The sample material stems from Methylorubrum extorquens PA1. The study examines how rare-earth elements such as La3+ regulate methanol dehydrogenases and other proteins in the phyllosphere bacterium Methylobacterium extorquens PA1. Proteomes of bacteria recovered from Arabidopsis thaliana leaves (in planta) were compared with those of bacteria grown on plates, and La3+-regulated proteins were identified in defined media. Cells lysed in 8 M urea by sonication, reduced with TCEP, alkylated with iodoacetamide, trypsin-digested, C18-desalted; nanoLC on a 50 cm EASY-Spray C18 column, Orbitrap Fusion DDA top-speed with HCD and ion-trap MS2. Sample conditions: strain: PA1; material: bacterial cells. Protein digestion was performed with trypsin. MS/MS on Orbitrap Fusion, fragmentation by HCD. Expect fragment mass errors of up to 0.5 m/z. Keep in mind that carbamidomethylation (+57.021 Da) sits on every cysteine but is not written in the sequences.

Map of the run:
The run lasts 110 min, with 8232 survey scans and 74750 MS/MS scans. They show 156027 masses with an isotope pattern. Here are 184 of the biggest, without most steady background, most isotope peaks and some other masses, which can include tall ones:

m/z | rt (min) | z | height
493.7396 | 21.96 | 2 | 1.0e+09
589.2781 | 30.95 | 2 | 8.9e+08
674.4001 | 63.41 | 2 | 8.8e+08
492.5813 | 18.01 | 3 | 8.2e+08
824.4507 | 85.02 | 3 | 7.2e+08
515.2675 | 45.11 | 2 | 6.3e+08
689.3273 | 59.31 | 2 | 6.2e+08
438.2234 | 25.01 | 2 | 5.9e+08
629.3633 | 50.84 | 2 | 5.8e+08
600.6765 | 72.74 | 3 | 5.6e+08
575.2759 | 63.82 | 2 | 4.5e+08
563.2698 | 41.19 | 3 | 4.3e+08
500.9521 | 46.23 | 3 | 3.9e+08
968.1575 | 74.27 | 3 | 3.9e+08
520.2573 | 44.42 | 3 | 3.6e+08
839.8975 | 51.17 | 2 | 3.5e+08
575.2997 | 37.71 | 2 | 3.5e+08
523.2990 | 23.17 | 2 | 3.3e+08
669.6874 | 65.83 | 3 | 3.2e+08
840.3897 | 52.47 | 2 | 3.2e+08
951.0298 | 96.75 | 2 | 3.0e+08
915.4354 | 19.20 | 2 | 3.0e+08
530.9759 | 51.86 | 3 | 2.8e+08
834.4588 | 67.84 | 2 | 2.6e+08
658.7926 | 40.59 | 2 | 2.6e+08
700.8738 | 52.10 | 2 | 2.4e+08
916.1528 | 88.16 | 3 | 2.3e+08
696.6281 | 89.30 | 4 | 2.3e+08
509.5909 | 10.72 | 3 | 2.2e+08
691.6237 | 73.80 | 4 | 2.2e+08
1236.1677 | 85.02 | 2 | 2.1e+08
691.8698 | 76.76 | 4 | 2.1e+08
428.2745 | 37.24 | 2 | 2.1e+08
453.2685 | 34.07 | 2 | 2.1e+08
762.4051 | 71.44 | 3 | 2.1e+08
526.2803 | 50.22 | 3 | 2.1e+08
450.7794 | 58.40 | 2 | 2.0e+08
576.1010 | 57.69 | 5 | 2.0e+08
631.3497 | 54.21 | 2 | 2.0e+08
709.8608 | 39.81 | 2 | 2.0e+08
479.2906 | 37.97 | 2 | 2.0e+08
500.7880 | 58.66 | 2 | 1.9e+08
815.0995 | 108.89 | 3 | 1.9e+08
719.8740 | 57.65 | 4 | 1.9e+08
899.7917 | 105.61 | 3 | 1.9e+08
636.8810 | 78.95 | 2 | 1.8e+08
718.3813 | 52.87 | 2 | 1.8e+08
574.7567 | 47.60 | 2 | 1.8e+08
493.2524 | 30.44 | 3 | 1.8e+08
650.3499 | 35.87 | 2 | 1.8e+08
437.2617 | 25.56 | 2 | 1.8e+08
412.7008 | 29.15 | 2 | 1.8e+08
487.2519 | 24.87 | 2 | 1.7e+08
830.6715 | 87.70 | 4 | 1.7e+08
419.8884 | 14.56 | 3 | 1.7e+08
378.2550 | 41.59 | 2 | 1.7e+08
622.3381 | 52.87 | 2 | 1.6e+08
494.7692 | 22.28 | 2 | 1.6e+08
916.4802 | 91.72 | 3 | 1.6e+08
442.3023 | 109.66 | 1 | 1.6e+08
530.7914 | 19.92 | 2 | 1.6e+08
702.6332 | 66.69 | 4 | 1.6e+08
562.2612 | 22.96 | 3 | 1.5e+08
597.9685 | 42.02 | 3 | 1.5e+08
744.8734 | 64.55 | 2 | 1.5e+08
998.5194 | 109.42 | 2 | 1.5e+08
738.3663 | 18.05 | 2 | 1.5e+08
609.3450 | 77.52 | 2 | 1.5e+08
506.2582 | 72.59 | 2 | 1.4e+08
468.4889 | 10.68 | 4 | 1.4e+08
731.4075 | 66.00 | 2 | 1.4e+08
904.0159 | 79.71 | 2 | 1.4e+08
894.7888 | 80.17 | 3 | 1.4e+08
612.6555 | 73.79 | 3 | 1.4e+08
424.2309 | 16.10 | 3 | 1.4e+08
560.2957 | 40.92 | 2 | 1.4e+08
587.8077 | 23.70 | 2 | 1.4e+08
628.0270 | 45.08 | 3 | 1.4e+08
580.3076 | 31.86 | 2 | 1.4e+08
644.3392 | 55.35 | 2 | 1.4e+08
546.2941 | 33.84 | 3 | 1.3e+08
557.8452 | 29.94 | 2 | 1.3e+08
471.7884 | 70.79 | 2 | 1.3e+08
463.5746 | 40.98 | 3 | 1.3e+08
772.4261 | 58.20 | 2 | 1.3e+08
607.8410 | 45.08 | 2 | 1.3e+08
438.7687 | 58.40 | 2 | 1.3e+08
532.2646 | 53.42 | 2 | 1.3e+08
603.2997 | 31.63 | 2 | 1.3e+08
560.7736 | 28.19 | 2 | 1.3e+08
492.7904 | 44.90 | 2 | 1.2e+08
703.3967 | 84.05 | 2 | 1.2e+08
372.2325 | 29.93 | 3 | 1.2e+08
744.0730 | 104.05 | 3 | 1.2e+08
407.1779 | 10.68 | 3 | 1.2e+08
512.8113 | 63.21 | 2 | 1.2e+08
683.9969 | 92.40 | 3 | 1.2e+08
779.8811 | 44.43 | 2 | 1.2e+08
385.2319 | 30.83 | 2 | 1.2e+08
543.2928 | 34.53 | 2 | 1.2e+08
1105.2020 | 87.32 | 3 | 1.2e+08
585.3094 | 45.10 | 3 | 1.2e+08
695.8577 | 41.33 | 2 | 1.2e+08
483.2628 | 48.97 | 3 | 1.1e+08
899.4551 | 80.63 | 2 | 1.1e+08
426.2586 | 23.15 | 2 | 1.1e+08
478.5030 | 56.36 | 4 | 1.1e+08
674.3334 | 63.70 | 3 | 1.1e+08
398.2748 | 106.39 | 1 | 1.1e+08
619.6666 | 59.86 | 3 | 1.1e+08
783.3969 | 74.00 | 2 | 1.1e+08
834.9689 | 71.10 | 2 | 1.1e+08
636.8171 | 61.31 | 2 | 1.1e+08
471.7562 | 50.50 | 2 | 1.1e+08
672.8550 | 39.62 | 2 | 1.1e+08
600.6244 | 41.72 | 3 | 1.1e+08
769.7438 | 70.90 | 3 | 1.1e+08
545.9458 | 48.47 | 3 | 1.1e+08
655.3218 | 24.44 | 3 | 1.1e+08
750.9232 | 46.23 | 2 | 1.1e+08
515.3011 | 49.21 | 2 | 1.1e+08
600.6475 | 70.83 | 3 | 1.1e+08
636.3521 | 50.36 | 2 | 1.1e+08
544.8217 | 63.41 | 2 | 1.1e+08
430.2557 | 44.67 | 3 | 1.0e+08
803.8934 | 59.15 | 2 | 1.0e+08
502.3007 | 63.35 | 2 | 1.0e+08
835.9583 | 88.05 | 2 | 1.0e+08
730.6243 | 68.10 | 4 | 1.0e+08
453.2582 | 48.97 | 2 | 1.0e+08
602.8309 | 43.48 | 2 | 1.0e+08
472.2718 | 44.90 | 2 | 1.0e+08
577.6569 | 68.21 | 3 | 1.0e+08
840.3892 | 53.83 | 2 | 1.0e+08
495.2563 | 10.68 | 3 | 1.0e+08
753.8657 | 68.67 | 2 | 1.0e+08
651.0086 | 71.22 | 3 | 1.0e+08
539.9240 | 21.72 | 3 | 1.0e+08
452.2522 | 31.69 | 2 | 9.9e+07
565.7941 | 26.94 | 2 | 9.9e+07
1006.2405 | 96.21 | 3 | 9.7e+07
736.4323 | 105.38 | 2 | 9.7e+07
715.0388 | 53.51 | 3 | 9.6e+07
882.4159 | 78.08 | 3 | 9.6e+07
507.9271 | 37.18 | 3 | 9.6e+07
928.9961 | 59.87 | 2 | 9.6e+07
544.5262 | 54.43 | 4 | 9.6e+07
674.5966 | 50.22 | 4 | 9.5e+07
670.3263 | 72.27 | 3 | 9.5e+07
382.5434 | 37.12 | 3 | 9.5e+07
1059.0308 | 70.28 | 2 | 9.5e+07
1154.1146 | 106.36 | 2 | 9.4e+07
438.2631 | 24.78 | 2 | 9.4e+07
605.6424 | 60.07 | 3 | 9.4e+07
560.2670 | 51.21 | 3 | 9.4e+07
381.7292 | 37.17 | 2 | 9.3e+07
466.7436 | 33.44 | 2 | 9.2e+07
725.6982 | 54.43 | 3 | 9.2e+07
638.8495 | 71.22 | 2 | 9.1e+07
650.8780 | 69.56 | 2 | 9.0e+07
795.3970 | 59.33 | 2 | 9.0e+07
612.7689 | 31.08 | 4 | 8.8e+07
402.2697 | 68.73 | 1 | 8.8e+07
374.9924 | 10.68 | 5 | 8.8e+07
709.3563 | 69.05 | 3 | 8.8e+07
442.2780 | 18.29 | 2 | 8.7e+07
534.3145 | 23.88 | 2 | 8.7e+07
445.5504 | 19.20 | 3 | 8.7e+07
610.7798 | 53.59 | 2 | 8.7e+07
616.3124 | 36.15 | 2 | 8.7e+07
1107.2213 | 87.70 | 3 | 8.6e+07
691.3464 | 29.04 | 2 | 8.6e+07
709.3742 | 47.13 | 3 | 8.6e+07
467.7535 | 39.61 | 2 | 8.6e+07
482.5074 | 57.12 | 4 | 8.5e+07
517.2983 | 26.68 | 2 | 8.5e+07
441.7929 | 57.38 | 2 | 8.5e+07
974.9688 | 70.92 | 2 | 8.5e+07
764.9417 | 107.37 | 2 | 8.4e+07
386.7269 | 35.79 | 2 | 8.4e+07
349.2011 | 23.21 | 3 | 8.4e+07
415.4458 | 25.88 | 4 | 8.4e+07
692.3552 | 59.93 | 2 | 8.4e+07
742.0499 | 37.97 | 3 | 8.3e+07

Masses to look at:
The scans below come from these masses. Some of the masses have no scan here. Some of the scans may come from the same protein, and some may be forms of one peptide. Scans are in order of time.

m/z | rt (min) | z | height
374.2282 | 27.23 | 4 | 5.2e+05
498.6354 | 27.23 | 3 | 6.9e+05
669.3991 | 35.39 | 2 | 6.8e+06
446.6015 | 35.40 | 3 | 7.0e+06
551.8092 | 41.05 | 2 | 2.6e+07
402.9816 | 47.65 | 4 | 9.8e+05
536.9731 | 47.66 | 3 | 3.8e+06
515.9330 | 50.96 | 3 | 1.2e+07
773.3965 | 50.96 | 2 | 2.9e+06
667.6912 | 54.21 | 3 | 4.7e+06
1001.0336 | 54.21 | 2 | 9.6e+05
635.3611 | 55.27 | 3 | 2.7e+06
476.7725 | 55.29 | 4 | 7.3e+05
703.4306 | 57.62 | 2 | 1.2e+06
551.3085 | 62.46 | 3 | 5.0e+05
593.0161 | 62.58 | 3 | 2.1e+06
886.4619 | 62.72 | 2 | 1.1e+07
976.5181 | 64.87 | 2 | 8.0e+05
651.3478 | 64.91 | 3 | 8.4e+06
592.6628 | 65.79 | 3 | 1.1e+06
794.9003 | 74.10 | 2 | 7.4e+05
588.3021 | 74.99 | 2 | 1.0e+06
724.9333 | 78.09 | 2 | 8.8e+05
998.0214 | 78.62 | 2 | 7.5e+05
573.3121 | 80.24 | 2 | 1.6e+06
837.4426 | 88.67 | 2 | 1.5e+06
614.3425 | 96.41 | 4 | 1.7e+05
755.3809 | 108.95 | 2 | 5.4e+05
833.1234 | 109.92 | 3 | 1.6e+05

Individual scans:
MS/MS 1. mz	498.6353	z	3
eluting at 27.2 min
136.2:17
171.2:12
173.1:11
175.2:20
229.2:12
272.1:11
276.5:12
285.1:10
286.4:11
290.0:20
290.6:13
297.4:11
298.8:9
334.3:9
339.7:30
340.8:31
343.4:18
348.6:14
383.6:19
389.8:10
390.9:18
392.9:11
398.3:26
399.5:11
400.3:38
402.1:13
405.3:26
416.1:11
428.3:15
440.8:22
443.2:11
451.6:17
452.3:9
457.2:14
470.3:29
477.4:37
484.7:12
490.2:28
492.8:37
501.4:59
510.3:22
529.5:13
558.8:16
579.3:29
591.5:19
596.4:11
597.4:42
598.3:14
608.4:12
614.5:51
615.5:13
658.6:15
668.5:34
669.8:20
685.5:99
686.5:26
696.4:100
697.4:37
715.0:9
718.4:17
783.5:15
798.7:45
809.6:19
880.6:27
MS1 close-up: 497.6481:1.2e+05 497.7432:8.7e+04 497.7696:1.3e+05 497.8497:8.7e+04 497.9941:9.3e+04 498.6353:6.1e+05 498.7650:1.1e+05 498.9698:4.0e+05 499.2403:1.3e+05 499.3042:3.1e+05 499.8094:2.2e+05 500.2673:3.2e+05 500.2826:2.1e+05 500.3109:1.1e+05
Peak assignments: 175.2 y_1; 400.3 y_3; 501.4 y_4; 614.5 y_5; 685.5 y_6; 343.4 y_6^2; 798.7 y_7; 510.3 b_5; 597.4 b_6; 696.4 b_7; 809.6 b_8; 405.3 b_8^2; 880.6 b_9; 579.3 b_6-18; 339.7 b_7-18^2; 390.9 y_11^3 or y_7-18^2; 596.4 b_12^2 or y_5-18; 598.3 b_6 iso1; 615.5 y_5 iso1; 686.5 y_6 iso1; 697.4 b_7 iso1
Proposed peptide: ARPNASVIALTPKR
Posterior probability: 99%
Source protein: Pyruvate kinase (pyk, A0A1S1P7P5, Methylorubrum extorquens)

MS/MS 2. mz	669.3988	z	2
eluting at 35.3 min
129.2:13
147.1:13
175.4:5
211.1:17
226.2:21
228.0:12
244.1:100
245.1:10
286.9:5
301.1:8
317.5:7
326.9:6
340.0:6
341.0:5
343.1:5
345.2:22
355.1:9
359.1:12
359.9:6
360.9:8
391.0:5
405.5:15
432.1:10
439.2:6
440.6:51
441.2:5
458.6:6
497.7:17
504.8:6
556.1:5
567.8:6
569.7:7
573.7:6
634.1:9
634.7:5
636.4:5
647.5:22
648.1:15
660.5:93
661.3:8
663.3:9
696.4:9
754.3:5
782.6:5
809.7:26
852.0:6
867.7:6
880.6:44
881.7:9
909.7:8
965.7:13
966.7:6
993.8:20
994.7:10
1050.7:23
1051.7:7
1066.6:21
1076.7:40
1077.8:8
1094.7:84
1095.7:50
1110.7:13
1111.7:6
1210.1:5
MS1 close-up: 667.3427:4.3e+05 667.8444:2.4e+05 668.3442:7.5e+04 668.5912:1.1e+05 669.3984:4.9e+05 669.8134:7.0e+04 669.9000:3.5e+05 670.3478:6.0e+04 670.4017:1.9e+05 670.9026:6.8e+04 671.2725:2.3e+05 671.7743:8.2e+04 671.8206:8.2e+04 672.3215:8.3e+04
Relative to scan 1, this peptide measures about 156.10 Da lighter. The peaks in common include that scan's b_7, b_8, b_8^2 and b_9. Shifted by that mass: that scan's y_3 to 244.1 (y_2 here), y_4 to 345.2 (y_3 here).
Peak assignments: 147.1 y_1; 244.1 y_2; 345.2 y_3; 1110.7 y_11; 556.1 y_11^2; 634.1 y_12^2; 228.0 b_2; 439.2 b_4; 696.4 b_7; 809.7 b_8; 405.5 b_8^2; 880.6 b_9; 440.6 b_9^2; 993.8 b_10; 1094.7 b_11; 129.2 y_1-18; 226.2 y_2-18; 211.1 b_2-17; 1076.7 b_11-18; 965.7 a_10; 1066.6 a_11; 660.5 precursor-18^2; 881.7 b_9 iso1; 994.7 b_10 iso1; 1077.8 b_11-18 iso1; 1095.7 b_11 iso1; 1111.7 y_11 iso1
Proposed peptide: ARPNASVIALTPK
Posterior probability: 99%
Source protein: Pyruvate kinase (pyk, A0A1S1P7P5, Methylorubrum extorquens)

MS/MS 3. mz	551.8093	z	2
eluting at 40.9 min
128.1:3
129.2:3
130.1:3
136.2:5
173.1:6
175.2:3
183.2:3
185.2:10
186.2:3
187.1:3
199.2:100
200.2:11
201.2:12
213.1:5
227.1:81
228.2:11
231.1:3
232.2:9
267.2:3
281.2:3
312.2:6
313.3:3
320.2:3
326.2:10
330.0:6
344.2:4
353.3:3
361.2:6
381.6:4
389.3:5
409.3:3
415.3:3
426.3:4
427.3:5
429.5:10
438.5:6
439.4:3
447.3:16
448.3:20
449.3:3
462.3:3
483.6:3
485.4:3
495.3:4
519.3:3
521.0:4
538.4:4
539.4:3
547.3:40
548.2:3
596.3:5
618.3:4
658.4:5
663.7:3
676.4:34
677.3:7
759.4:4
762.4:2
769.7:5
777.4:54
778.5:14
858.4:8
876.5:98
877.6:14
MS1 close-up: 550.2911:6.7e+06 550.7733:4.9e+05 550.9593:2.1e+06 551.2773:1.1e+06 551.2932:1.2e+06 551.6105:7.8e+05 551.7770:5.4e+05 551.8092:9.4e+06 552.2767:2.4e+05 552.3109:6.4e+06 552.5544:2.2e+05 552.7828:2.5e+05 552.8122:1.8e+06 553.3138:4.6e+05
Peak assignments: 175.2 y_1; 232.2 y_2; 361.2 y_3; 448.3 y_4; 547.3 y_5; 676.4 y_6; 777.4 y_7; 876.5 y_8; 495.3 y_9^2; 227.1 b_2; 326.2 b_3; 427.3 b_4; 344.2 y_3-17; 658.4 y_6-18; 759.4 y_7-18; 858.4 y_8-18; 409.3 b_4-18; 538.4 b_5-18; 199.2 a_2; 449.3 y_4 iso1; 548.2 y_5 iso1; 677.3 y_6 iso1; 778.5 y_7 iso1; 877.6 y_8 iso1
Proposed peptide: LIVTEVSEGR
Posterior probability: 99%
Source protein: Pyruvate kinase (pyk, A0A1S1P7P5, Methylorubrum extorquens)

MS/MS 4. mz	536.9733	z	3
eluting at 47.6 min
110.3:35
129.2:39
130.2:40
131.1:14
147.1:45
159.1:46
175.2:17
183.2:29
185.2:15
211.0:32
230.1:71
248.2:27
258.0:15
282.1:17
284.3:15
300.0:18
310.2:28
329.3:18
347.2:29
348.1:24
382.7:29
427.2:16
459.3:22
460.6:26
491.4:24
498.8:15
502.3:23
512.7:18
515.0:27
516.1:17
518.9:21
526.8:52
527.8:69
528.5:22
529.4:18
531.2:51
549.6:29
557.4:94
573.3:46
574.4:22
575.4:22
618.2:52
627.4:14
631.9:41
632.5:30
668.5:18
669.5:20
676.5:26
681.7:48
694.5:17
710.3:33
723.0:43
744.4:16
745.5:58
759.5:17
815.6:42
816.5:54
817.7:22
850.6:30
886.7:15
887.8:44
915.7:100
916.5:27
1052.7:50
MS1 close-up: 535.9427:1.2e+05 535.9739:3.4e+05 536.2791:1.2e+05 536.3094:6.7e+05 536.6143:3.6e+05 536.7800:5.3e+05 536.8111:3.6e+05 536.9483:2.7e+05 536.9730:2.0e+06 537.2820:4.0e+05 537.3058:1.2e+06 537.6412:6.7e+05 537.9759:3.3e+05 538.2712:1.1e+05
Peak assignments: 147.1 y_1; 248.2 y_2; 347.2 y_3; 460.6 y_4; 557.4 y_5; 694.5 y_6; 850.6 y_8; 518.9 y_9^2; 502.3 b_4; 573.3 b_5; 759.5 b_6; 816.5 b_7; 915.7 b_8; 1052.7 b_9; 526.8 b_9^2; 631.9 b_11^2; 681.7 b_12^2; 329.3 y_3-18; 676.5 y_6-18; 129.2 a_1 or y_1-18; 531.2 precursor-18^3; 110.3 imm. H; 159.1 imm. W; 574.4 b_5 iso1; 817.7 b_7 iso1; 916.5 b_8 iso1
Proposed peptide: RLTMAWGVHPIVTK
Posterior probability: 99%
Source protein: Pyruvate kinase (pyk, A0A1S1P7P5, Methylorubrum extorquens)

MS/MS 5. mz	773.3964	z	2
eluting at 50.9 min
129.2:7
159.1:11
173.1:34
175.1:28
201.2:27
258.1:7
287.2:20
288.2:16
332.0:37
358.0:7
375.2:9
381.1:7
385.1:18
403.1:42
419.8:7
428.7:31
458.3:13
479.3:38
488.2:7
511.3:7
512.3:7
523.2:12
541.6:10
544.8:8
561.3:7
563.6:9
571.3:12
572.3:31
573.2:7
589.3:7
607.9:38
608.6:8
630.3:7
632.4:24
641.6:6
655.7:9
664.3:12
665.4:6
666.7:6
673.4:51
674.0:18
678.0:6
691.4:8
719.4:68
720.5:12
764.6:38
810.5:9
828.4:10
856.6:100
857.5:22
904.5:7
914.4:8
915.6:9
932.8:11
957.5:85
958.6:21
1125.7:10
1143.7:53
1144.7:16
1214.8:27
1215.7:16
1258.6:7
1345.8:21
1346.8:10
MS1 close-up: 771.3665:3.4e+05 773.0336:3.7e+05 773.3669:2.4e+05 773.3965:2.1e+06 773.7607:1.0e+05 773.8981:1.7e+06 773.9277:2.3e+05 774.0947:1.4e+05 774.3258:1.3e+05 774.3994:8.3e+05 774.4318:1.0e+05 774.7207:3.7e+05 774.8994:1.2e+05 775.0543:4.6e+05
Peak assignments: 175.1 y_1; 488.2 y_4; 632.4 y_6; 719.4 y_7; 856.6 y_8; 428.7 y_8^2; 957.5 y_9; 479.3 y_9^2; 1143.7 y_10; 572.3 y_10^2; 1214.8 y_11; 607.9 y_11^2; 1345.8 y_12; 673.4 y_12^2; 201.2 b_2; 332.0 b_3; 403.1 b_4; 589.3 b_5; 914.4 b_8; 1258.6 b_12; 419.8 y_8-18^2; 1125.7 y_10-18; 563.6 y_10-18^2; 385.1 b_4-18; 571.3 b_5-18; 173.1 a_2; 375.2 a_4; 561.3 a_5; 764.6 precursor-18^2; 159.1 imm. W; 720.5 y_7 iso1; 857.5 y_8 iso1; 958.6 y_9 iso1; 1144.7 y_10 iso1; 1215.7 y_11 iso1; 1346.8 y_12 iso1
Proposed peptide: SIMAWTHSGSTVLR
Posterior probability: 99%
Source protein: Pyruvate kinase (pyk, A0A1S1P7P5, Methylorubrum extorquens)

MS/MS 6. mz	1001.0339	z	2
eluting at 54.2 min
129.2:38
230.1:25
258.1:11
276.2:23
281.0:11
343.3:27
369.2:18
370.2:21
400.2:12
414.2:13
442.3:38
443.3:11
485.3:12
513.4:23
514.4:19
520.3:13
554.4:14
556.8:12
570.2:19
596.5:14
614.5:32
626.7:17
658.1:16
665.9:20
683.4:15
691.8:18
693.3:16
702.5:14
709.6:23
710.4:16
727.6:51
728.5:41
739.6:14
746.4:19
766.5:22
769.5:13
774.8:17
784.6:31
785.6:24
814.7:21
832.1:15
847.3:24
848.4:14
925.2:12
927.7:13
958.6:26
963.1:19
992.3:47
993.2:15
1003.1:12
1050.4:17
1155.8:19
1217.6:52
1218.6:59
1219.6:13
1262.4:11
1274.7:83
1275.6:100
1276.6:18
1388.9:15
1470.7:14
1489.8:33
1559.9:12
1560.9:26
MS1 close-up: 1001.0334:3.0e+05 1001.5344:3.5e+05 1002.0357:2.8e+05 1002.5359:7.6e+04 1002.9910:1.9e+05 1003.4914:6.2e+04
Peak assignments: 276.2 y_2; 520.3 y_4; 746.4 y_6; 847.3 y_7; 1217.6 y_11; 1274.7 y_12; 1559.9 y_15; 230.1 b_2; 343.3 b_3; 442.3 b_4; 513.4 b_5; 614.5 b_6; 727.6 b_7; 784.6 b_8; 129.2 y_1-18; 1470.7 y_14-18; 596.5 b_6-18; 709.6 b_7-18; 766.5 b_8-18; 992.3 precursor-18^2; 443.3 b_4 iso1; 848.4 y_7 iso1
Proposed peptide: TKIVATLGPASDTPEMIEK
Posterior probability: 99%
Source protein: Pyruvate kinase (pyk, A0A1S1P7P5, Methylorubrum extorquens)

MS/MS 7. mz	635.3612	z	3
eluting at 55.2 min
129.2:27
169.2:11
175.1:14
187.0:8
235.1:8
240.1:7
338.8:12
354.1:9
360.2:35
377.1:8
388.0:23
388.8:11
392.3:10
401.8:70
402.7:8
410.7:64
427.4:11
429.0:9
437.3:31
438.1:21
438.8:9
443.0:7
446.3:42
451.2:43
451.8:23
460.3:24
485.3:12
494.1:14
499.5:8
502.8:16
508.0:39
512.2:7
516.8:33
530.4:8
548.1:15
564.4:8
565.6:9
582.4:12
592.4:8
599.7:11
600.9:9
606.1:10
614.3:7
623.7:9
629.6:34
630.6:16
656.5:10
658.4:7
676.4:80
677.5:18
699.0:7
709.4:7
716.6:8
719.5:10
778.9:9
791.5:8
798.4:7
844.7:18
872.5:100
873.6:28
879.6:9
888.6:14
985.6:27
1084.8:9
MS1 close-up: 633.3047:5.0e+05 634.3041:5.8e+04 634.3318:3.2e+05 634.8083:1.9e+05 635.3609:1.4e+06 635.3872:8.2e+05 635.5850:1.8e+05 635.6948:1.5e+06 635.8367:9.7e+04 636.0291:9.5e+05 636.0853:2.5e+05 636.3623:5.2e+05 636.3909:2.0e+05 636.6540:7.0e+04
Peak assignments: 377.1 y_3; 676.4 y_6; 338.8 y_6^2; 872.5 y_8; 985.6 y_9; 1084.8 y_10; 888.6 y_17^2; 187.0 b_4^2; 485.3 b_5; 582.4 b_6; 719.5 b_7; 460.3 b_9^2; 516.8 b_10^2; 565.6 b_11^2; 443.0 b_13^3; 699.0 b_14^2; 129.2 y_1-18; 658.4 y_6-18; 169.2 b_2-17; 564.4 b_6-18; 606.1 b_12-18^2; 360.2 b_7^2 or y_3-17; 410.7 b_8^2 or b_12^3; 508.0 y_4 or b_10-18^2; 879.6 b_17^2 or y_17-18^2; 629.6 precursor-18^3; 677.5 y_6 iso1; 873.6 y_8 iso1
Proposed peptide: KGVSLPHTVLPVPAMTEK
Posterior probability: 99%
Source protein: Pyruvate kinase (pyk, A0A1S1P7P5, Methylorubrum extorquens)

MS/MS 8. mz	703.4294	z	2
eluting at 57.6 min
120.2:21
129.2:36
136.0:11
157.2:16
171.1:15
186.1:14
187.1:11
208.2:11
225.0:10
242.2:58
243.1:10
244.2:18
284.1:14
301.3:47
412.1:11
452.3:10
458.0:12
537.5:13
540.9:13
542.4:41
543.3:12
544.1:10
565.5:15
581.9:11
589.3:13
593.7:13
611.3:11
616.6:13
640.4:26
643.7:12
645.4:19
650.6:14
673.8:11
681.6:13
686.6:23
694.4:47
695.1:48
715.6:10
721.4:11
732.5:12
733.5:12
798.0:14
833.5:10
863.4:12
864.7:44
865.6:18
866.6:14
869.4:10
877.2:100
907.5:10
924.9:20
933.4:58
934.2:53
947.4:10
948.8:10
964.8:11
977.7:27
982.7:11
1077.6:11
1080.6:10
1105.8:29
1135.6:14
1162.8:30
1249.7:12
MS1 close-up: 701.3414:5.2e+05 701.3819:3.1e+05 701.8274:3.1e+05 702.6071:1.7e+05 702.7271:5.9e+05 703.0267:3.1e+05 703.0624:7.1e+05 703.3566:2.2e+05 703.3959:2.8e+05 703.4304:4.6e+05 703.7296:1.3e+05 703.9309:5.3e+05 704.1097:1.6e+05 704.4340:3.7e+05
Peak assignments: 244.2 y_2; 301.3 y_3; 542.4 y_5; 869.4 y_8; 982.7 y_9; 1249.7 y_12; 537.5 b_5; 650.6 b_6; 864.7 b_8; 977.7 b_9; 1105.8 b_10; 1162.8 b_11; 640.4 y_6-17; 732.5 b_7-17; 129.2 a_1; 694.4 precursor-18^2; 543.3 y_5 iso1; 865.6 b_8 iso1
Proposed peptide: RPIGILVDLQGPK
Posterior probability: 99%
Source protein: Pyruvate kinase (pyk, A0A1S1P7P5, Methylorubrum extorquens)

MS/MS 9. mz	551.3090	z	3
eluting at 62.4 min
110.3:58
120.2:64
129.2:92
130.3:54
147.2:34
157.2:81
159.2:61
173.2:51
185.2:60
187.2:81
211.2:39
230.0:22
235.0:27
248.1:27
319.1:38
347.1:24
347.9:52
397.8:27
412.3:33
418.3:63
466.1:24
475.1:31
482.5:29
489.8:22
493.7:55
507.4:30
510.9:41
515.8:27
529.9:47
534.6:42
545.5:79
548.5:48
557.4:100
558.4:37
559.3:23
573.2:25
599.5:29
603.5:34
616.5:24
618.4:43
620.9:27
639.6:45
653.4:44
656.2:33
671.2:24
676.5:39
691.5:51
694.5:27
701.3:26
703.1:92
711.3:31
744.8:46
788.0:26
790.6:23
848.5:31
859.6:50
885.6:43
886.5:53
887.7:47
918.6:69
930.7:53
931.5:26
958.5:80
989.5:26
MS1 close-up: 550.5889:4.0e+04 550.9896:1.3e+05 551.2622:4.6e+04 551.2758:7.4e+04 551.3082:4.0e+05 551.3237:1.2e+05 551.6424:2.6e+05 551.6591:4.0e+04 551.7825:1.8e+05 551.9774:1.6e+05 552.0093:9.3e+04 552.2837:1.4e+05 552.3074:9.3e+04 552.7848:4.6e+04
Relative to scan 4, this peptide measures about 43.01 Da heavier. The peaks in common include that scan's y_1, y_2, y_3, y_5 and y_6. Moved by the same mass, divided by the ion's charge: scan 4's b_5 to 616.5, b_7 to 859.6, b_8 to 958.5, b_9^2 to 548.5, b_11^2 to 653.4.
Peak assignments: 147.2 y_1; 248.1 y_2; 347.1 y_3; 557.4 y_5; 694.5 y_6; 157.2 b_2^2; 616.5 b_5; 859.6 b_7; 958.5 b_8; 548.5 b_9^2; 653.4 b_11^2; 703.1 b_12^2; 129.2 y_1-18; 599.5 b_5-17; 110.3 imm. H; 159.2 imm. W; 558.4 y_5 iso1
Proposed peptide: [Carbamyl]-RLTMAWGVHPIVTK
Posterior probability: 55%
Source protein: Pyruvate kinase (pyk, A0A1S1P7P5, Methylorubrum extorquens), if the peptide is right

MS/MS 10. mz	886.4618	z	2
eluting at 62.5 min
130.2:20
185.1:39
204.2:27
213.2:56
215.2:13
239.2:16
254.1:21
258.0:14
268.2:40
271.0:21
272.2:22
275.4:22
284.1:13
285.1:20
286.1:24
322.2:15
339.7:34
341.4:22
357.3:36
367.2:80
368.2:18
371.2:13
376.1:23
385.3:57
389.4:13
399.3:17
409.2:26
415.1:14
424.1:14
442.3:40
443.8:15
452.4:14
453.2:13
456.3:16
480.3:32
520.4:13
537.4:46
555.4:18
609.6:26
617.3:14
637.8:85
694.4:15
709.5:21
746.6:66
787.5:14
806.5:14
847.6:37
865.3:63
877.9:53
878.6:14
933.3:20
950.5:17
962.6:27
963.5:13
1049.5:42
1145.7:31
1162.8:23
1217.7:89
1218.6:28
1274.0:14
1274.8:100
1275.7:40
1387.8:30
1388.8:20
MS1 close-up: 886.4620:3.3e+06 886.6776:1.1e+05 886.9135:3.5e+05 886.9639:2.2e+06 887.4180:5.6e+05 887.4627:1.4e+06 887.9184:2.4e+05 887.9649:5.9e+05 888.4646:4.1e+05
Compared with scan 6, the neutral mass is about 229.14 Da lighter. Recurring here: that scan's y_4, y_6, y_7, y_11 and y_12. Shifted by that mass: that scan's b_4 to 213.2 (b_2 here), b_5 to 284.1 (b_3 here), b_6 to 385.3 (b_4 here), b_8 to 555.4 (b_6 here).
Peak assignments: 389.4 y_3; 520.4 y_4; 746.6 y_6; 847.6 y_7; 962.6 y_8; 1049.5 y_9; 1217.7 y_11; 609.6 y_11^2; 1274.8 y_12; 637.8 y_12^2; 1387.8 y_13; 694.4 y_13^2; 213.2 b_2; 284.1 b_3; 385.3 b_4; 555.4 b_6; 130.2 y_1-17; 367.2 b_4-18; 480.3 b_5-18; 537.4 b_6-18; 185.1 a_2; 357.3 a_4; 877.9 precursor-18^2; 368.2 b_4-18 iso1; 963.5 y_8 iso1; 1218.6 y_11 iso1; 1275.7 y_12 iso1; 1388.8 y_13 iso1
Proposed peptide: IVATLGPASDTPEMIEK
Posterior probability: 99%
Source protein: Pyruvate kinase (pyk, A0A1S1P7P5, Methylorubrum extorquens)

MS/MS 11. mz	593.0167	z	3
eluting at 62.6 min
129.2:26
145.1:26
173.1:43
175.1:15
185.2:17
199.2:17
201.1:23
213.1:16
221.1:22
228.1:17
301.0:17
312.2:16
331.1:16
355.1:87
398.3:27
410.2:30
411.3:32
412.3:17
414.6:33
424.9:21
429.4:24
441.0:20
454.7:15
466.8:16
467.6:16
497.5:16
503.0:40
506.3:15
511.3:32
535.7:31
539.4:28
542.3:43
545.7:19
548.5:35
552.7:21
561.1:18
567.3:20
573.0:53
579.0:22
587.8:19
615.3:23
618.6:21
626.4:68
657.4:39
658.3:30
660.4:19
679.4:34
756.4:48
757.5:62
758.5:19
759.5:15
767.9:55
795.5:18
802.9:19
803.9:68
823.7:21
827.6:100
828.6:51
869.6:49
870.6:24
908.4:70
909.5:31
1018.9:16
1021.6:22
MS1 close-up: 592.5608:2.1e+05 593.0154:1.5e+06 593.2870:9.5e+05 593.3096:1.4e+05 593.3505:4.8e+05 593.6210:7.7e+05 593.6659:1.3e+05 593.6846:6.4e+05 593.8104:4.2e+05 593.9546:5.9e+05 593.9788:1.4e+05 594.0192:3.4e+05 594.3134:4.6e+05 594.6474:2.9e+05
Against scan 8, this peptide measures about 371.18 Da heavier. The peaks in common include that scan's y_5 and y_8. Shifted by that mass: that scan's b_5 to 908.4 (b_8 here), b_6 to 1021.6 (b_9 here).
Peak assignments: 429.4 y_4; 542.3 y_5; 657.4 y_6; 756.4 y_7; 869.6 y_8; 802.9 y_15^2; 535.7 y_15^3; 173.1 b_1; 795.5 b_7; 398.3 b_7^2; 908.4 b_8; 454.7 b_8^2; 1021.6 b_9; 561.1 b_10^2; 618.6 b_11^2; 129.2 y_1-18; 411.3 y_4-18; 145.1 a_1; 767.9 y_14^2 or b_14^2; 870.6 y_8 iso1; 909.5 b_8 iso1
Proposed peptide: [Carbamyl]-EAKRPIGILVDLQGPK
Posterior probability: 60%
Alternative assignments: EAK[Carbamyl]RPIGILVDLQGPK (confidence 5%)
Localization is not certain.
Source protein: Pyruvate kinase (pyk, A0A1S1P7P5, Methylorubrum extorquens), if the peptide is right

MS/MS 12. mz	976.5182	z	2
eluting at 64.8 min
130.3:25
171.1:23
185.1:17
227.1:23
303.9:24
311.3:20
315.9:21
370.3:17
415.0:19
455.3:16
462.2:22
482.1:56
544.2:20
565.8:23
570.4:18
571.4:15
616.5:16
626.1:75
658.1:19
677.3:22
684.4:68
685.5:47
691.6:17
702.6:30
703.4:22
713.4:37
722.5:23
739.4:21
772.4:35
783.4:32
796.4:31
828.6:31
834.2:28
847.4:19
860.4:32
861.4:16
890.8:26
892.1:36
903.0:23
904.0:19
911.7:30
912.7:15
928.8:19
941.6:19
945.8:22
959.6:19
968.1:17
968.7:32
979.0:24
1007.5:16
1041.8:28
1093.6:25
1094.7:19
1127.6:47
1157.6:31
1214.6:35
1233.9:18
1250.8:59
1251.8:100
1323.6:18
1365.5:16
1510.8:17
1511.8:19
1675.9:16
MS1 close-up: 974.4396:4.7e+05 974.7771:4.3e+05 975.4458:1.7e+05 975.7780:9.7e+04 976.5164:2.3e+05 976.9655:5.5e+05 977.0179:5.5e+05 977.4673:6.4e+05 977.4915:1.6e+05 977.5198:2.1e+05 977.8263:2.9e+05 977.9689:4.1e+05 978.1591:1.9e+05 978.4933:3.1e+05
Peak assignments: 783.4 y_7; 911.7 y_8; 1250.8 y_11; 626.1 y_11^2; 691.6 y_12^2; 1510.8 y_13; 834.2 y_15^2; 890.8 y_16^2; 702.6 b_7; 1041.8 b_10; 1365.5 b_13; 570.4 y_5-17; 684.4 y_6 or b_7-18; 912.7 y_8 iso1; 1511.8 y_13 iso1
Proposed peptide: GDLGVEMPLEQVPGVQKR
Posterior probability: 99%
Source protein: Pyruvate kinase (pyk, A0A1S1P7P5, Methylorubrum extorquens)

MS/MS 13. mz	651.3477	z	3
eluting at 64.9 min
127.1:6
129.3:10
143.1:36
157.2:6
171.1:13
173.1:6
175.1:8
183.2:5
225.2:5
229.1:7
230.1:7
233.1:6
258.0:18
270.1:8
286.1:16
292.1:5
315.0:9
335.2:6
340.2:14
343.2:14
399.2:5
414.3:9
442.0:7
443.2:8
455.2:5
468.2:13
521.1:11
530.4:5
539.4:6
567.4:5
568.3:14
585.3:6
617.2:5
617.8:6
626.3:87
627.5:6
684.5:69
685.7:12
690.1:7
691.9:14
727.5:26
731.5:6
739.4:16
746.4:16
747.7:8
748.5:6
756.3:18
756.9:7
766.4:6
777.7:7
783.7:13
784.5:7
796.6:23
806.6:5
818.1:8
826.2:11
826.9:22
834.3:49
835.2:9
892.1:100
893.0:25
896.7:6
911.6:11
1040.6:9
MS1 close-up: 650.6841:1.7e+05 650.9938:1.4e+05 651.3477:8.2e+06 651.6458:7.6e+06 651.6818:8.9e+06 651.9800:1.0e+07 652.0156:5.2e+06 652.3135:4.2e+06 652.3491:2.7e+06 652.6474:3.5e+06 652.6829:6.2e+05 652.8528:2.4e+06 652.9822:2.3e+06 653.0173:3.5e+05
Same neutral mass as scan 12, at another charge and at about the same time. Shared peaks include that scan's y_7, y_8, y_11^2 and y_15^2.
Peak assignments: 175.1 y_1; 530.4 y_4; 684.5 y_6; 783.7 y_7; 911.6 y_8; 1040.6 y_9; 521.1 y_9^2; 626.3 y_11^2; 756.3 y_13^2; 834.3 y_15^2; 173.1 b_2; 286.1 b_3; 343.2 b_4; 585.3 b_11^2; 157.2 y_1-18; 568.3 y_10-18^2; 796.6 y_14-18^2; 414.3 y_3-17 or a_5; 685.7 y_6 iso1; 784.5 y_7 iso1
Proposed peptide: GDLGVEMPLEQVPGVQKR
Posterior probability: 99%
Source protein: Pyruvate kinase (pyk, A0A1S1P7P5, Methylorubrum extorquens)

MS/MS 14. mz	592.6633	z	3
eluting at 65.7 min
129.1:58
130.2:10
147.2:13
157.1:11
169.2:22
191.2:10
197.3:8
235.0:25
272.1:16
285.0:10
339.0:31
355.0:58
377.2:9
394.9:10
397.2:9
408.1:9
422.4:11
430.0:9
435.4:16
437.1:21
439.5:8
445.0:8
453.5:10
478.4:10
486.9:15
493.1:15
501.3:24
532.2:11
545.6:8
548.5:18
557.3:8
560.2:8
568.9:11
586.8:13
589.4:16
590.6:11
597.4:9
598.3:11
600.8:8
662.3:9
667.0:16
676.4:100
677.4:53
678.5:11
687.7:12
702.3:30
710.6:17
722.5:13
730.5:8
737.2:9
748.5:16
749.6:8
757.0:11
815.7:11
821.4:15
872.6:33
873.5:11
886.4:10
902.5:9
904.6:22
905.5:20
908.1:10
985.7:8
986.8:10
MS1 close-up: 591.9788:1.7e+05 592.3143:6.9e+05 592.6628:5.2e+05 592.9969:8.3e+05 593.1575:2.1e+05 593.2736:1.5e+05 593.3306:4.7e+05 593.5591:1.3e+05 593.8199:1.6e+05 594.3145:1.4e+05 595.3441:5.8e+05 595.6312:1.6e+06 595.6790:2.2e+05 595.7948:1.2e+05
Compared with scan 7, the neutral mass is about 128.09 Da lighter. Shared peaks include scan 7's y_3, y_6, y_6^2, y_8 and y_9. Shifted by that mass, divided by the ion's charge: scan 7's b_11^2 to 501.3 (b_10^2 here).
Peak assignments: 147.2 y_1; 377.2 y_3; 676.4 y_6; 339.0 y_6^2; 872.6 y_8; 437.1 y_8^2; 985.7 y_9; 662.3 y_12^2; 710.6 y_13^2; 157.1 b_2; 904.6 b_9; 501.3 b_10^2; 815.7 b_16^2; 129.1 a_2 or y_1-18; 677.4 y_6 iso1; 873.5 y_8 iso1
Proposed peptide: GVSLPHTVLPVPAMTEK
Posterior probability: 99%
Source protein: Pyruvate kinase (pyk, A0A1S1P7P5, Methylorubrum extorquens)

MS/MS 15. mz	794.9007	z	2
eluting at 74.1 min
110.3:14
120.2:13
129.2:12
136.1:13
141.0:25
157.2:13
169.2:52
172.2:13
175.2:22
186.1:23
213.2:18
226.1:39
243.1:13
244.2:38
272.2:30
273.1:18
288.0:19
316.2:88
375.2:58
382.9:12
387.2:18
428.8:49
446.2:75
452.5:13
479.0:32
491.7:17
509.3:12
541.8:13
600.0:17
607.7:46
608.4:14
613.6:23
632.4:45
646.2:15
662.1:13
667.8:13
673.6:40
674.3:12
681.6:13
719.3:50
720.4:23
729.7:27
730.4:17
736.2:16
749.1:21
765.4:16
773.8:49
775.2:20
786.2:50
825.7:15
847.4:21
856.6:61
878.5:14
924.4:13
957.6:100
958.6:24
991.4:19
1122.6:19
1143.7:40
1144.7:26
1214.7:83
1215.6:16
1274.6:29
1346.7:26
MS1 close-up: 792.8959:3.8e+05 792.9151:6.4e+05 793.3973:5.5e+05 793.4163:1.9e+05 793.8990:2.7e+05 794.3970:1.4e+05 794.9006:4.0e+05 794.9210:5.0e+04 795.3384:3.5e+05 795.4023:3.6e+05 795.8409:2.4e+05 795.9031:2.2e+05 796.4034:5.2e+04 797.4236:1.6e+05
Compared with scan 5, this peptide measures about 43.01 Da heavier. The peaks in common include scan 5's y_7, y_8, y_8^2, y_9, y_10, y_11, y_11^2 and y_12^2. Moved by the same mass: scan 5's b_2 to 244.2, b_3 to 375.2, b_4 to 446.2.
Peak assignments: 175.2 y_1; 387.2 y_3; 719.3 y_7; 856.6 y_8; 428.8 y_8^2; 957.6 y_9; 1143.7 y_10; 1214.7 y_11; 607.7 y_11^2; 673.6 y_12^2; 244.2 b_2; 375.2 b_3; 446.2 b_4; 157.2 y_1-18; 226.1 b_2-18; 632.4 y_6 or b_5; 786.2 precursor-18^2; 110.3 imm. H; 720.4 y_7 iso1; 958.6 y_9 iso1; 1144.7 y_10 iso1; 1215.6 y_11 iso1
Proposed peptide: [Carbamyl]-SIMAWTHSGSTVLR
Posterior probability: 90%
Source protein: Pyruvate kinase (pyk, A0A1S1P7P5, Methylorubrum extorquens)

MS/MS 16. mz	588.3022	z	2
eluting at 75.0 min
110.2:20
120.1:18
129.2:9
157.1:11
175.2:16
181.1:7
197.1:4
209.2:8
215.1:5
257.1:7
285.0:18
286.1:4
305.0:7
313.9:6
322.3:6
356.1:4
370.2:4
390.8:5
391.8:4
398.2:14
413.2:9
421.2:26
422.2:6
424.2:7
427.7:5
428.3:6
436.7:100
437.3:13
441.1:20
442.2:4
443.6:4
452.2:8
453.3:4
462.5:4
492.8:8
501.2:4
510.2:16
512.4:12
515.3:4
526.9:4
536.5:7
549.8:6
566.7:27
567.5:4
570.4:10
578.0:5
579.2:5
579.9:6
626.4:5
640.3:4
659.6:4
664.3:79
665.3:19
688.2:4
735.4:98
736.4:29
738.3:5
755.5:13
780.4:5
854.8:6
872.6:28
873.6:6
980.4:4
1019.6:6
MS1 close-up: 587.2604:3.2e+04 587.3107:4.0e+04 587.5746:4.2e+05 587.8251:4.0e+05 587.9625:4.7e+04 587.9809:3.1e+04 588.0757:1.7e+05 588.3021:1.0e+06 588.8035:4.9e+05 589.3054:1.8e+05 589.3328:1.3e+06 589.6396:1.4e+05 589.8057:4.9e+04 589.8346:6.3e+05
Peak assignments: 175.2 y_1; 322.3 y_2; 421.2 y_3; 536.5 y_4; 664.3 y_6; 735.4 y_7; 872.6 y_8; 436.7 y_8^2; 1019.6 y_9; 510.2 y_9^2; 157.1 b_1; 441.1 b_3; 512.4 b_4; 640.3 b_6; 755.5 b_7; 129.2 a_1; 413.2 a_3; 110.2 imm. H; 120.1 imm. F; 422.2 y_3 iso1; 442.2 b_3 iso1; 665.3 y_6 iso1; 736.4 y_7 iso1; 873.6 y_8 iso1
Proposed peptide: [Carbamyl]-LFHAGADVFR
Posterior probability: 85%
Source protein: Pyruvate kinase (pyk, A0A1S1P7P5, Methylorubrum extorquens)

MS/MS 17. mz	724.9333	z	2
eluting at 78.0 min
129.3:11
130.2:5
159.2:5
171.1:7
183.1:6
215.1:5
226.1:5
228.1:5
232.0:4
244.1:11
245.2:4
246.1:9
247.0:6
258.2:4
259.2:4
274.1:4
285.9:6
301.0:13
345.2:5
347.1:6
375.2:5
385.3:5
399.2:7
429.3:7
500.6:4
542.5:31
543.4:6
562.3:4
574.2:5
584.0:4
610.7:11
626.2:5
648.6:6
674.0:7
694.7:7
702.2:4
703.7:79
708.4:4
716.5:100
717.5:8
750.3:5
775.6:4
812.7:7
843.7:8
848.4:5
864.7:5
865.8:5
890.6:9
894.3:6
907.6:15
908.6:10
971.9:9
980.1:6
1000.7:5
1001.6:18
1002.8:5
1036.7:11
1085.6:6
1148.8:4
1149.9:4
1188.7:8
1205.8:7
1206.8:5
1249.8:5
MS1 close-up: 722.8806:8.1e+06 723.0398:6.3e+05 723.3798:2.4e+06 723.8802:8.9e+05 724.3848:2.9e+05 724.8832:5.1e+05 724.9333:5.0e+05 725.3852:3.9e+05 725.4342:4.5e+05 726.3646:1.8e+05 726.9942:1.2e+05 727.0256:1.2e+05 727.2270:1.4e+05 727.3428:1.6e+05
Against scan 8, the neutral mass is about 43.01 Da heavier. The peaks in common include scan 8's y_2, y_3, y_5 and y_12. Moved by the same mass: that scan's b_8 to 907.6, b_10 to 1148.8, b_11 to 1205.8.
Peak assignments: 244.1 y_2; 301.0 y_3; 429.3 y_4; 542.5 y_5; 1249.8 y_12; 907.6 b_8; 1148.8 b_10; 1205.8 b_11; 129.3 y_1-18; 562.3 b_5-18; 775.6 b_7-17; 890.6 b_8-17; 1188.7 b_11-17; 543.4 y_5 iso1; 908.6 b_8 iso1; 1206.8 b_11 iso1
Proposed peptide: [Carbamyl]-RPIGILVDLQGPK
Posterior probability: 80%
Source protein: Pyruvate kinase (pyk, A0A1S1P7P5, Methylorubrum extorquens), if the peptide is right

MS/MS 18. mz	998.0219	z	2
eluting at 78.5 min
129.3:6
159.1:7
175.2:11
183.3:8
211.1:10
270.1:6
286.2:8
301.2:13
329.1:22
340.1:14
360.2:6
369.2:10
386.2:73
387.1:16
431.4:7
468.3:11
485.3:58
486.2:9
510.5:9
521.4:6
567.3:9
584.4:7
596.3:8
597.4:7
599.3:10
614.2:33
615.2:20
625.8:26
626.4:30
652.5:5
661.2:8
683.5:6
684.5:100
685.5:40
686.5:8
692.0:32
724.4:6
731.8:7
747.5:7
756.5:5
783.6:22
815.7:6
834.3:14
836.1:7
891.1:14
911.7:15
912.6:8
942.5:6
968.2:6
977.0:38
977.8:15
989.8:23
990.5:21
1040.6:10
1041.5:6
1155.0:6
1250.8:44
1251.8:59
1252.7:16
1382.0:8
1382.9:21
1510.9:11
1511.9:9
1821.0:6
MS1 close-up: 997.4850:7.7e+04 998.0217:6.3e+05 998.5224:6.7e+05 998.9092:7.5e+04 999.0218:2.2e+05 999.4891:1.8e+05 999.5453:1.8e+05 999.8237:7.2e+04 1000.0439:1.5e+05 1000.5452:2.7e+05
Relative to scan 12, this peptide measures about 43.01 Da heavier. The peaks in common include that scan's y_7, y_8, y_11, y_13 and y_15^2.
Peak assignments: 175.2 y_1; 431.4 y_3; 684.5 y_6; 783.6 y_7; 911.7 y_8; 1040.6 y_9; 1250.8 y_11; 1510.9 y_13; 834.3 y_15^2; 329.1 b_3; 386.2 b_4; 485.3 b_5; 614.2 b_6; 1821.0 b_17; 286.2 y_2-17; 369.2 b_4-17; 468.3 b_5-17; 596.3 b_6-18; 301.2 a_3; 387.1 b_4 iso1; 486.2 b_5 iso1; 685.5 y_6 iso1; 912.6 y_8 iso1; 1041.5 y_9 iso1; 1511.9 y_13 iso1
Proposed peptide: [Carbamyl]-GDLGVEMPLEQVPGVQKR
Posterior probability: 80%
Source protein: Pyruvate kinase (pyk, A0A1S1P7P5, Methylorubrum extorquens), if the peptide is right

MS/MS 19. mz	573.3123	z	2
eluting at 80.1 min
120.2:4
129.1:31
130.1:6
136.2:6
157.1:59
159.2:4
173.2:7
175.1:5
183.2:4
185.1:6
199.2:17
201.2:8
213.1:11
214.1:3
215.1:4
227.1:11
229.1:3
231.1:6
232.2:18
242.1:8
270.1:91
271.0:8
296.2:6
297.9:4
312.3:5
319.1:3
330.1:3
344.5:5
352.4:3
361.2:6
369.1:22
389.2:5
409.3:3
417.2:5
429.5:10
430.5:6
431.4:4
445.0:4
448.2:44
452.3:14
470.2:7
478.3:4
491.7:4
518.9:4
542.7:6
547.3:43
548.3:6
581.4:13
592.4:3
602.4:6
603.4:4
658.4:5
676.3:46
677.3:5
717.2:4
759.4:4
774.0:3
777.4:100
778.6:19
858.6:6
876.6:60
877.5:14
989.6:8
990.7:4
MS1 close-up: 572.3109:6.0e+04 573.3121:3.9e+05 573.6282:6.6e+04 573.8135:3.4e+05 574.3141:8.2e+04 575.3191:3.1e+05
Relative to scan 3, the neutral mass is about 43.01 Da heavier. Shared peaks include that scan's y_1, y_2, y_3, y_4, y_5, y_6, y_7 and y_8. Moved by the same mass: scan 3's b_2 to 270.1, b_3 to 369.1, b_4 to 470.2.
Peak assignments: 175.1 y_1; 232.2 y_2; 361.2 y_3; 448.2 y_4; 547.3 y_5; 676.3 y_6; 777.4 y_7; 876.6 y_8; 989.6 y_9; 157.1 b_1; 270.1 b_2; 369.1 b_3; 470.2 b_4; 215.1 y_2-17; 658.4 y_6-18; 759.4 y_7-18; 858.6 y_8-18; 452.3 b_4-18; 581.4 b_5-18; 129.1 a_1; 242.1 a_2; 548.3 y_5 iso1; 677.3 y_6 iso1; 778.6 y_7 iso1; 877.5 y_8 iso1; 990.7 y_9 iso1
Proposed peptide: [Carbamyl]-LIVTEVSEGR
Posterior probability: 90%
Source protein: Pyruvate kinase (pyk, A0A1S1P7P5, Methylorubrum extorquens)

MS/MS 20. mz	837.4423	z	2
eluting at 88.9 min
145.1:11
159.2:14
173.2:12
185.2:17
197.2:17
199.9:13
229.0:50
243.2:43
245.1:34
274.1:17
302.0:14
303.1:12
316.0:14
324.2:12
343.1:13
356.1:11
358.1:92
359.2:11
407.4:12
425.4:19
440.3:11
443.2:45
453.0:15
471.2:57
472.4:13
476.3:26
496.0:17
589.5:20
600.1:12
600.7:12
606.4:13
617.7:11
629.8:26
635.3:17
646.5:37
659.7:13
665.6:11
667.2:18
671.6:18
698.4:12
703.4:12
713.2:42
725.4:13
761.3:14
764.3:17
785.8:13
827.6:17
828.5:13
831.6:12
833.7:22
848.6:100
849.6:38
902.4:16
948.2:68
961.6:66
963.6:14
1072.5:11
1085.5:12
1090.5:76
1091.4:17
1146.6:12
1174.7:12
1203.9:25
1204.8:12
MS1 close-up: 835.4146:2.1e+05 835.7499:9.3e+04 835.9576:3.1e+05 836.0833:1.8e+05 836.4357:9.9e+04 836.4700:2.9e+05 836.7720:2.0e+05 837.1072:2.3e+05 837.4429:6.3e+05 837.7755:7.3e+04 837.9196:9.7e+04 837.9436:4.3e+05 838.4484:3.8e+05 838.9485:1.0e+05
Peak assignments: 476.3 y_4; 589.5 y_5; 646.5 y_6; 761.3 y_7; 848.6 y_8; 961.6 y_9; 1090.5 y_10; 1203.9 y_11; 229.0 b_2; 358.1 b_3; 471.2 b_4; 713.2 b_6; 1085.5 b_10; 443.2 a_4; 359.2 b_3 iso1; 472.4 b_4 iso1; 849.6 y_8 iso1; 1091.4 y_10 iso1; 1204.8 y_11 iso1
Proposed peptide: LDEIIEISDGIMVAR
Posterior probability: 99%
Source protein: Pyruvate kinase (pyk, A0A1S1P7P5, Methylorubrum extorquens)

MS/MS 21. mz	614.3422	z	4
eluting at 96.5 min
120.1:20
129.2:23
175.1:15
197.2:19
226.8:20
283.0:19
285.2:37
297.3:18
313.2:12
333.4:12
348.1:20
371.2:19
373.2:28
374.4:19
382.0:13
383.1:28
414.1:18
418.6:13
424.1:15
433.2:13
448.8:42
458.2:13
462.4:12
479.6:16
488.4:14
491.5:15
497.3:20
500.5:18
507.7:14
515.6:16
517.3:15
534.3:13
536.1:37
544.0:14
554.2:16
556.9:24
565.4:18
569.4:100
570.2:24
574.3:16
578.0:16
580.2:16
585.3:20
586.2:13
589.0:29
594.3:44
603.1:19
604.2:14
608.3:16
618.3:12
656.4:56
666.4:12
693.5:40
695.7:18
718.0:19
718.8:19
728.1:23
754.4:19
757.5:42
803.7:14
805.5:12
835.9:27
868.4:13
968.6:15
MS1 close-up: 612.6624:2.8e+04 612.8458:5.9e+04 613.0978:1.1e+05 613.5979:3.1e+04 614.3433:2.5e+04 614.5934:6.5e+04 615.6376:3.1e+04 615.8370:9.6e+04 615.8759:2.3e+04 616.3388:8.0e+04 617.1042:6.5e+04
Peak assignments: 175.1 y_1; 373.2 y_3; 569.4 y_5; 285.2 y_5^2; 656.4 y_6; 757.5 y_7; 666.4 y_12^2; 594.3 b_6; 693.5 b_7; 497.3 b_10^2; 570.2 y_5 iso1
Proposed peptide: LGKPVVVATQMLESMITSPVPTR
Posterior probability: 99%
Source protein: Pyruvate kinase (pyk, A0A1S1P7P5, Methylorubrum extorquens)

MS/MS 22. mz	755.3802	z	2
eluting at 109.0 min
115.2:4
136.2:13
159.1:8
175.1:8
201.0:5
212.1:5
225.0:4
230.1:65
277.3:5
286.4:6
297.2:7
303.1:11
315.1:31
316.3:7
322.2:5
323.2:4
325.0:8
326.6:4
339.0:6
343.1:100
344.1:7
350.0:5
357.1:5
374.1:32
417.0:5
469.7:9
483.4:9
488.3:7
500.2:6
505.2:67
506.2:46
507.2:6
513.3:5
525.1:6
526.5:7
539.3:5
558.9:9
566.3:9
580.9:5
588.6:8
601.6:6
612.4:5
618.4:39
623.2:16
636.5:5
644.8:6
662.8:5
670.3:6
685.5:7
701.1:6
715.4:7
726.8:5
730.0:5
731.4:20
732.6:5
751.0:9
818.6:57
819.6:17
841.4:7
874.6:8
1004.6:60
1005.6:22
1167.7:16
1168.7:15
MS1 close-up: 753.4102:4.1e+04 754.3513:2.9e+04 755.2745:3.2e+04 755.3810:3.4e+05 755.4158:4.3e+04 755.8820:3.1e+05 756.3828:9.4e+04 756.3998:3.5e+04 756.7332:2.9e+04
Peak assignments: 175.1 y_1; 303.1 y_2; 374.1 y_3; 505.2 y_4; 618.4 y_5; 731.4 y_6; 818.6 y_7; 1004.6 y_8; 1167.7 y_9; 230.1 b_2; 343.1 b_3; 212.1 b_2-18; 325.0 b_3-18; 315.1 a_3; 136.2 imm. Y; 819.6 y_7 iso1; 1005.6 y_8 iso1
Proposed peptide: [Carbamyl]-DALYWSILMAQR
Posterior probability: 85%
Source protein: Pyruvate kinase (pyk, A0A1S1P7P5, Methylorubrum extorquens)

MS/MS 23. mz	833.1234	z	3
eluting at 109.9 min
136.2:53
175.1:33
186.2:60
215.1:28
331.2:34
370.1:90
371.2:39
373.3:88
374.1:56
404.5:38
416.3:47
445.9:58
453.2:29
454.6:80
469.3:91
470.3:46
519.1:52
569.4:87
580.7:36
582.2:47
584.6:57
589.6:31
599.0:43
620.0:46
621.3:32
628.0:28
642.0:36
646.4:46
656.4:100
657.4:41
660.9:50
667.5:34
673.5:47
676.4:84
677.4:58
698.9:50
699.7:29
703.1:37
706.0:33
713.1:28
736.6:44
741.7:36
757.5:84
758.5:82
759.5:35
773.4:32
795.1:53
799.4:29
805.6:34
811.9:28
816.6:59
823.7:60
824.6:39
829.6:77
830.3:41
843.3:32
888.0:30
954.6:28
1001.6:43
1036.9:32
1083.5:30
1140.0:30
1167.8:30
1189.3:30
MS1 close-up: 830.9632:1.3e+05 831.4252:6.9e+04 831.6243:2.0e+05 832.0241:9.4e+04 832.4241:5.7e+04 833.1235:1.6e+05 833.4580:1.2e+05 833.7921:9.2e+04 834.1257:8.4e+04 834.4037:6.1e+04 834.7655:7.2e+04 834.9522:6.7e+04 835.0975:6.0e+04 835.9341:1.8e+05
Peak assignments: 175.1 y_1; 373.3 y_3; 569.4 y_5; 656.4 y_6; 757.5 y_7; 1001.6 y_9; 736.6 b_7; 404.5 b_8^2; 1036.9 b_10; 519.1 b_10^2; 1167.8 b_11; 584.6 b_11^2; 186.2 a_2; 657.4 y_6 iso1
Proposed peptide: [Carbamyl]-LGKPVVVATQMLESMITSPVPTR
Posterior probability: 40%
Alternative assignments: LGK[Carbamyl]PVVVATQMLESMITSPVPTR (confidence 5%)
Localization is not certain.
Source protein: Pyruvate kinase (pyk, A0A1S1P7P5, Methylorubrum extorquens), if the peptide is right

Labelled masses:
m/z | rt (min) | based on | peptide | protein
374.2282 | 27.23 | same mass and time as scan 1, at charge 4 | ARPNASVIALTPKR | pyk
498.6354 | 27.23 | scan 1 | ARPNASVIALTPKR | pyk
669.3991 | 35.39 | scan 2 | ARPNASVIALTPK | pyk
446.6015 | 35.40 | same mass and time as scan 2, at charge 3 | ARPNASVIALTPK | pyk
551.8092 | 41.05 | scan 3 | LIVTEVSEGR | pyk
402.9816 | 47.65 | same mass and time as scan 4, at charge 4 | RLTMAWGVHPIVTK | pyk
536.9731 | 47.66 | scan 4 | RLTMAWGVHPIVTK | pyk
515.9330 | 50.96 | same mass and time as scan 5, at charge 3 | SIMAWTHSGSTVLR | pyk
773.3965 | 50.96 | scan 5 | SIMAWTHSGSTVLR | pyk
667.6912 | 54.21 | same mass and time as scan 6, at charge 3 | TKIVATLGPASDTPEMIEK | pyk
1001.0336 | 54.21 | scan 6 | TKIVATLGPASDTPEMIEK | pyk
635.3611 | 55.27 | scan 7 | KGVSLPHTVLPVPAMTEK | pyk
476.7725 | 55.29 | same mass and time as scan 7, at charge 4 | KGVSLPHTVLPVPAMTEK | pyk
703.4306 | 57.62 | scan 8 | RPIGILVDLQGPK | pyk
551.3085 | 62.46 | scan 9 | [Carbamyl]-RLTMAWGVHPIVTK (uncertain) | pyk, if the peptide is right
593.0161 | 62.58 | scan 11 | [Carbamyl]-EAKRPIGILVDLQGPK (uncertain) | pyk, if the peptide is right
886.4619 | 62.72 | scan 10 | IVATLGPASDTPEMIEK | pyk
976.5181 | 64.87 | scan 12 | GDLGVEMPLEQVPGVQKR | pyk
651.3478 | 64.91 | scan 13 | GDLGVEMPLEQVPGVQKR | pyk
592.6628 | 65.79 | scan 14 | GVSLPHTVLPVPAMTEK | pyk
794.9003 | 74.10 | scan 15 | [Carbamyl]-SIMAWTHSGSTVLR | pyk
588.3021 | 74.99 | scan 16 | [Carbamyl]-LFHAGADVFR | pyk
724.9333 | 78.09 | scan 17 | [Carbamyl]-RPIGILVDLQGPK (uncertain) | pyk, if the peptide is right
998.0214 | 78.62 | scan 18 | [Carbamyl]-GDLGVEMPLEQVPGVQKR (uncertain) | pyk, if the peptide is right
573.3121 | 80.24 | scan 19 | [Carbamyl]-LIVTEVSEGR | pyk
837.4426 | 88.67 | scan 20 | LDEIIEISDGIMVAR | pyk
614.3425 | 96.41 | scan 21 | LGKPVVVATQMLESMITSPVPTR | pyk
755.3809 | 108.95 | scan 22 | [Carbamyl]-DALYWSILMAQR | pyk
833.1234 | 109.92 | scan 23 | [Carbamyl]-LGKPVVVATQMLESMITSPVPTR (only a guess) | pyk, if the peptide is right

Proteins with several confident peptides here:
- Scans 1, 2, 3, 4, 5, 6, 7, 8, 10, 12, 13, 14, 15, 16, 19, 20, 21 and 22: 15 peptides of Pyruvate kinase (pyk, A0A1S1P7P5, Methylorubrum extorquens). These scans cover residues 7-35, 62-74, 133-142, 157-174, 227-259, 267-289, 335-346, 372-385, 389-402 and 407-420 of its 478 residues. Scans 9, 11, 17, 18 and 23 may belong here too.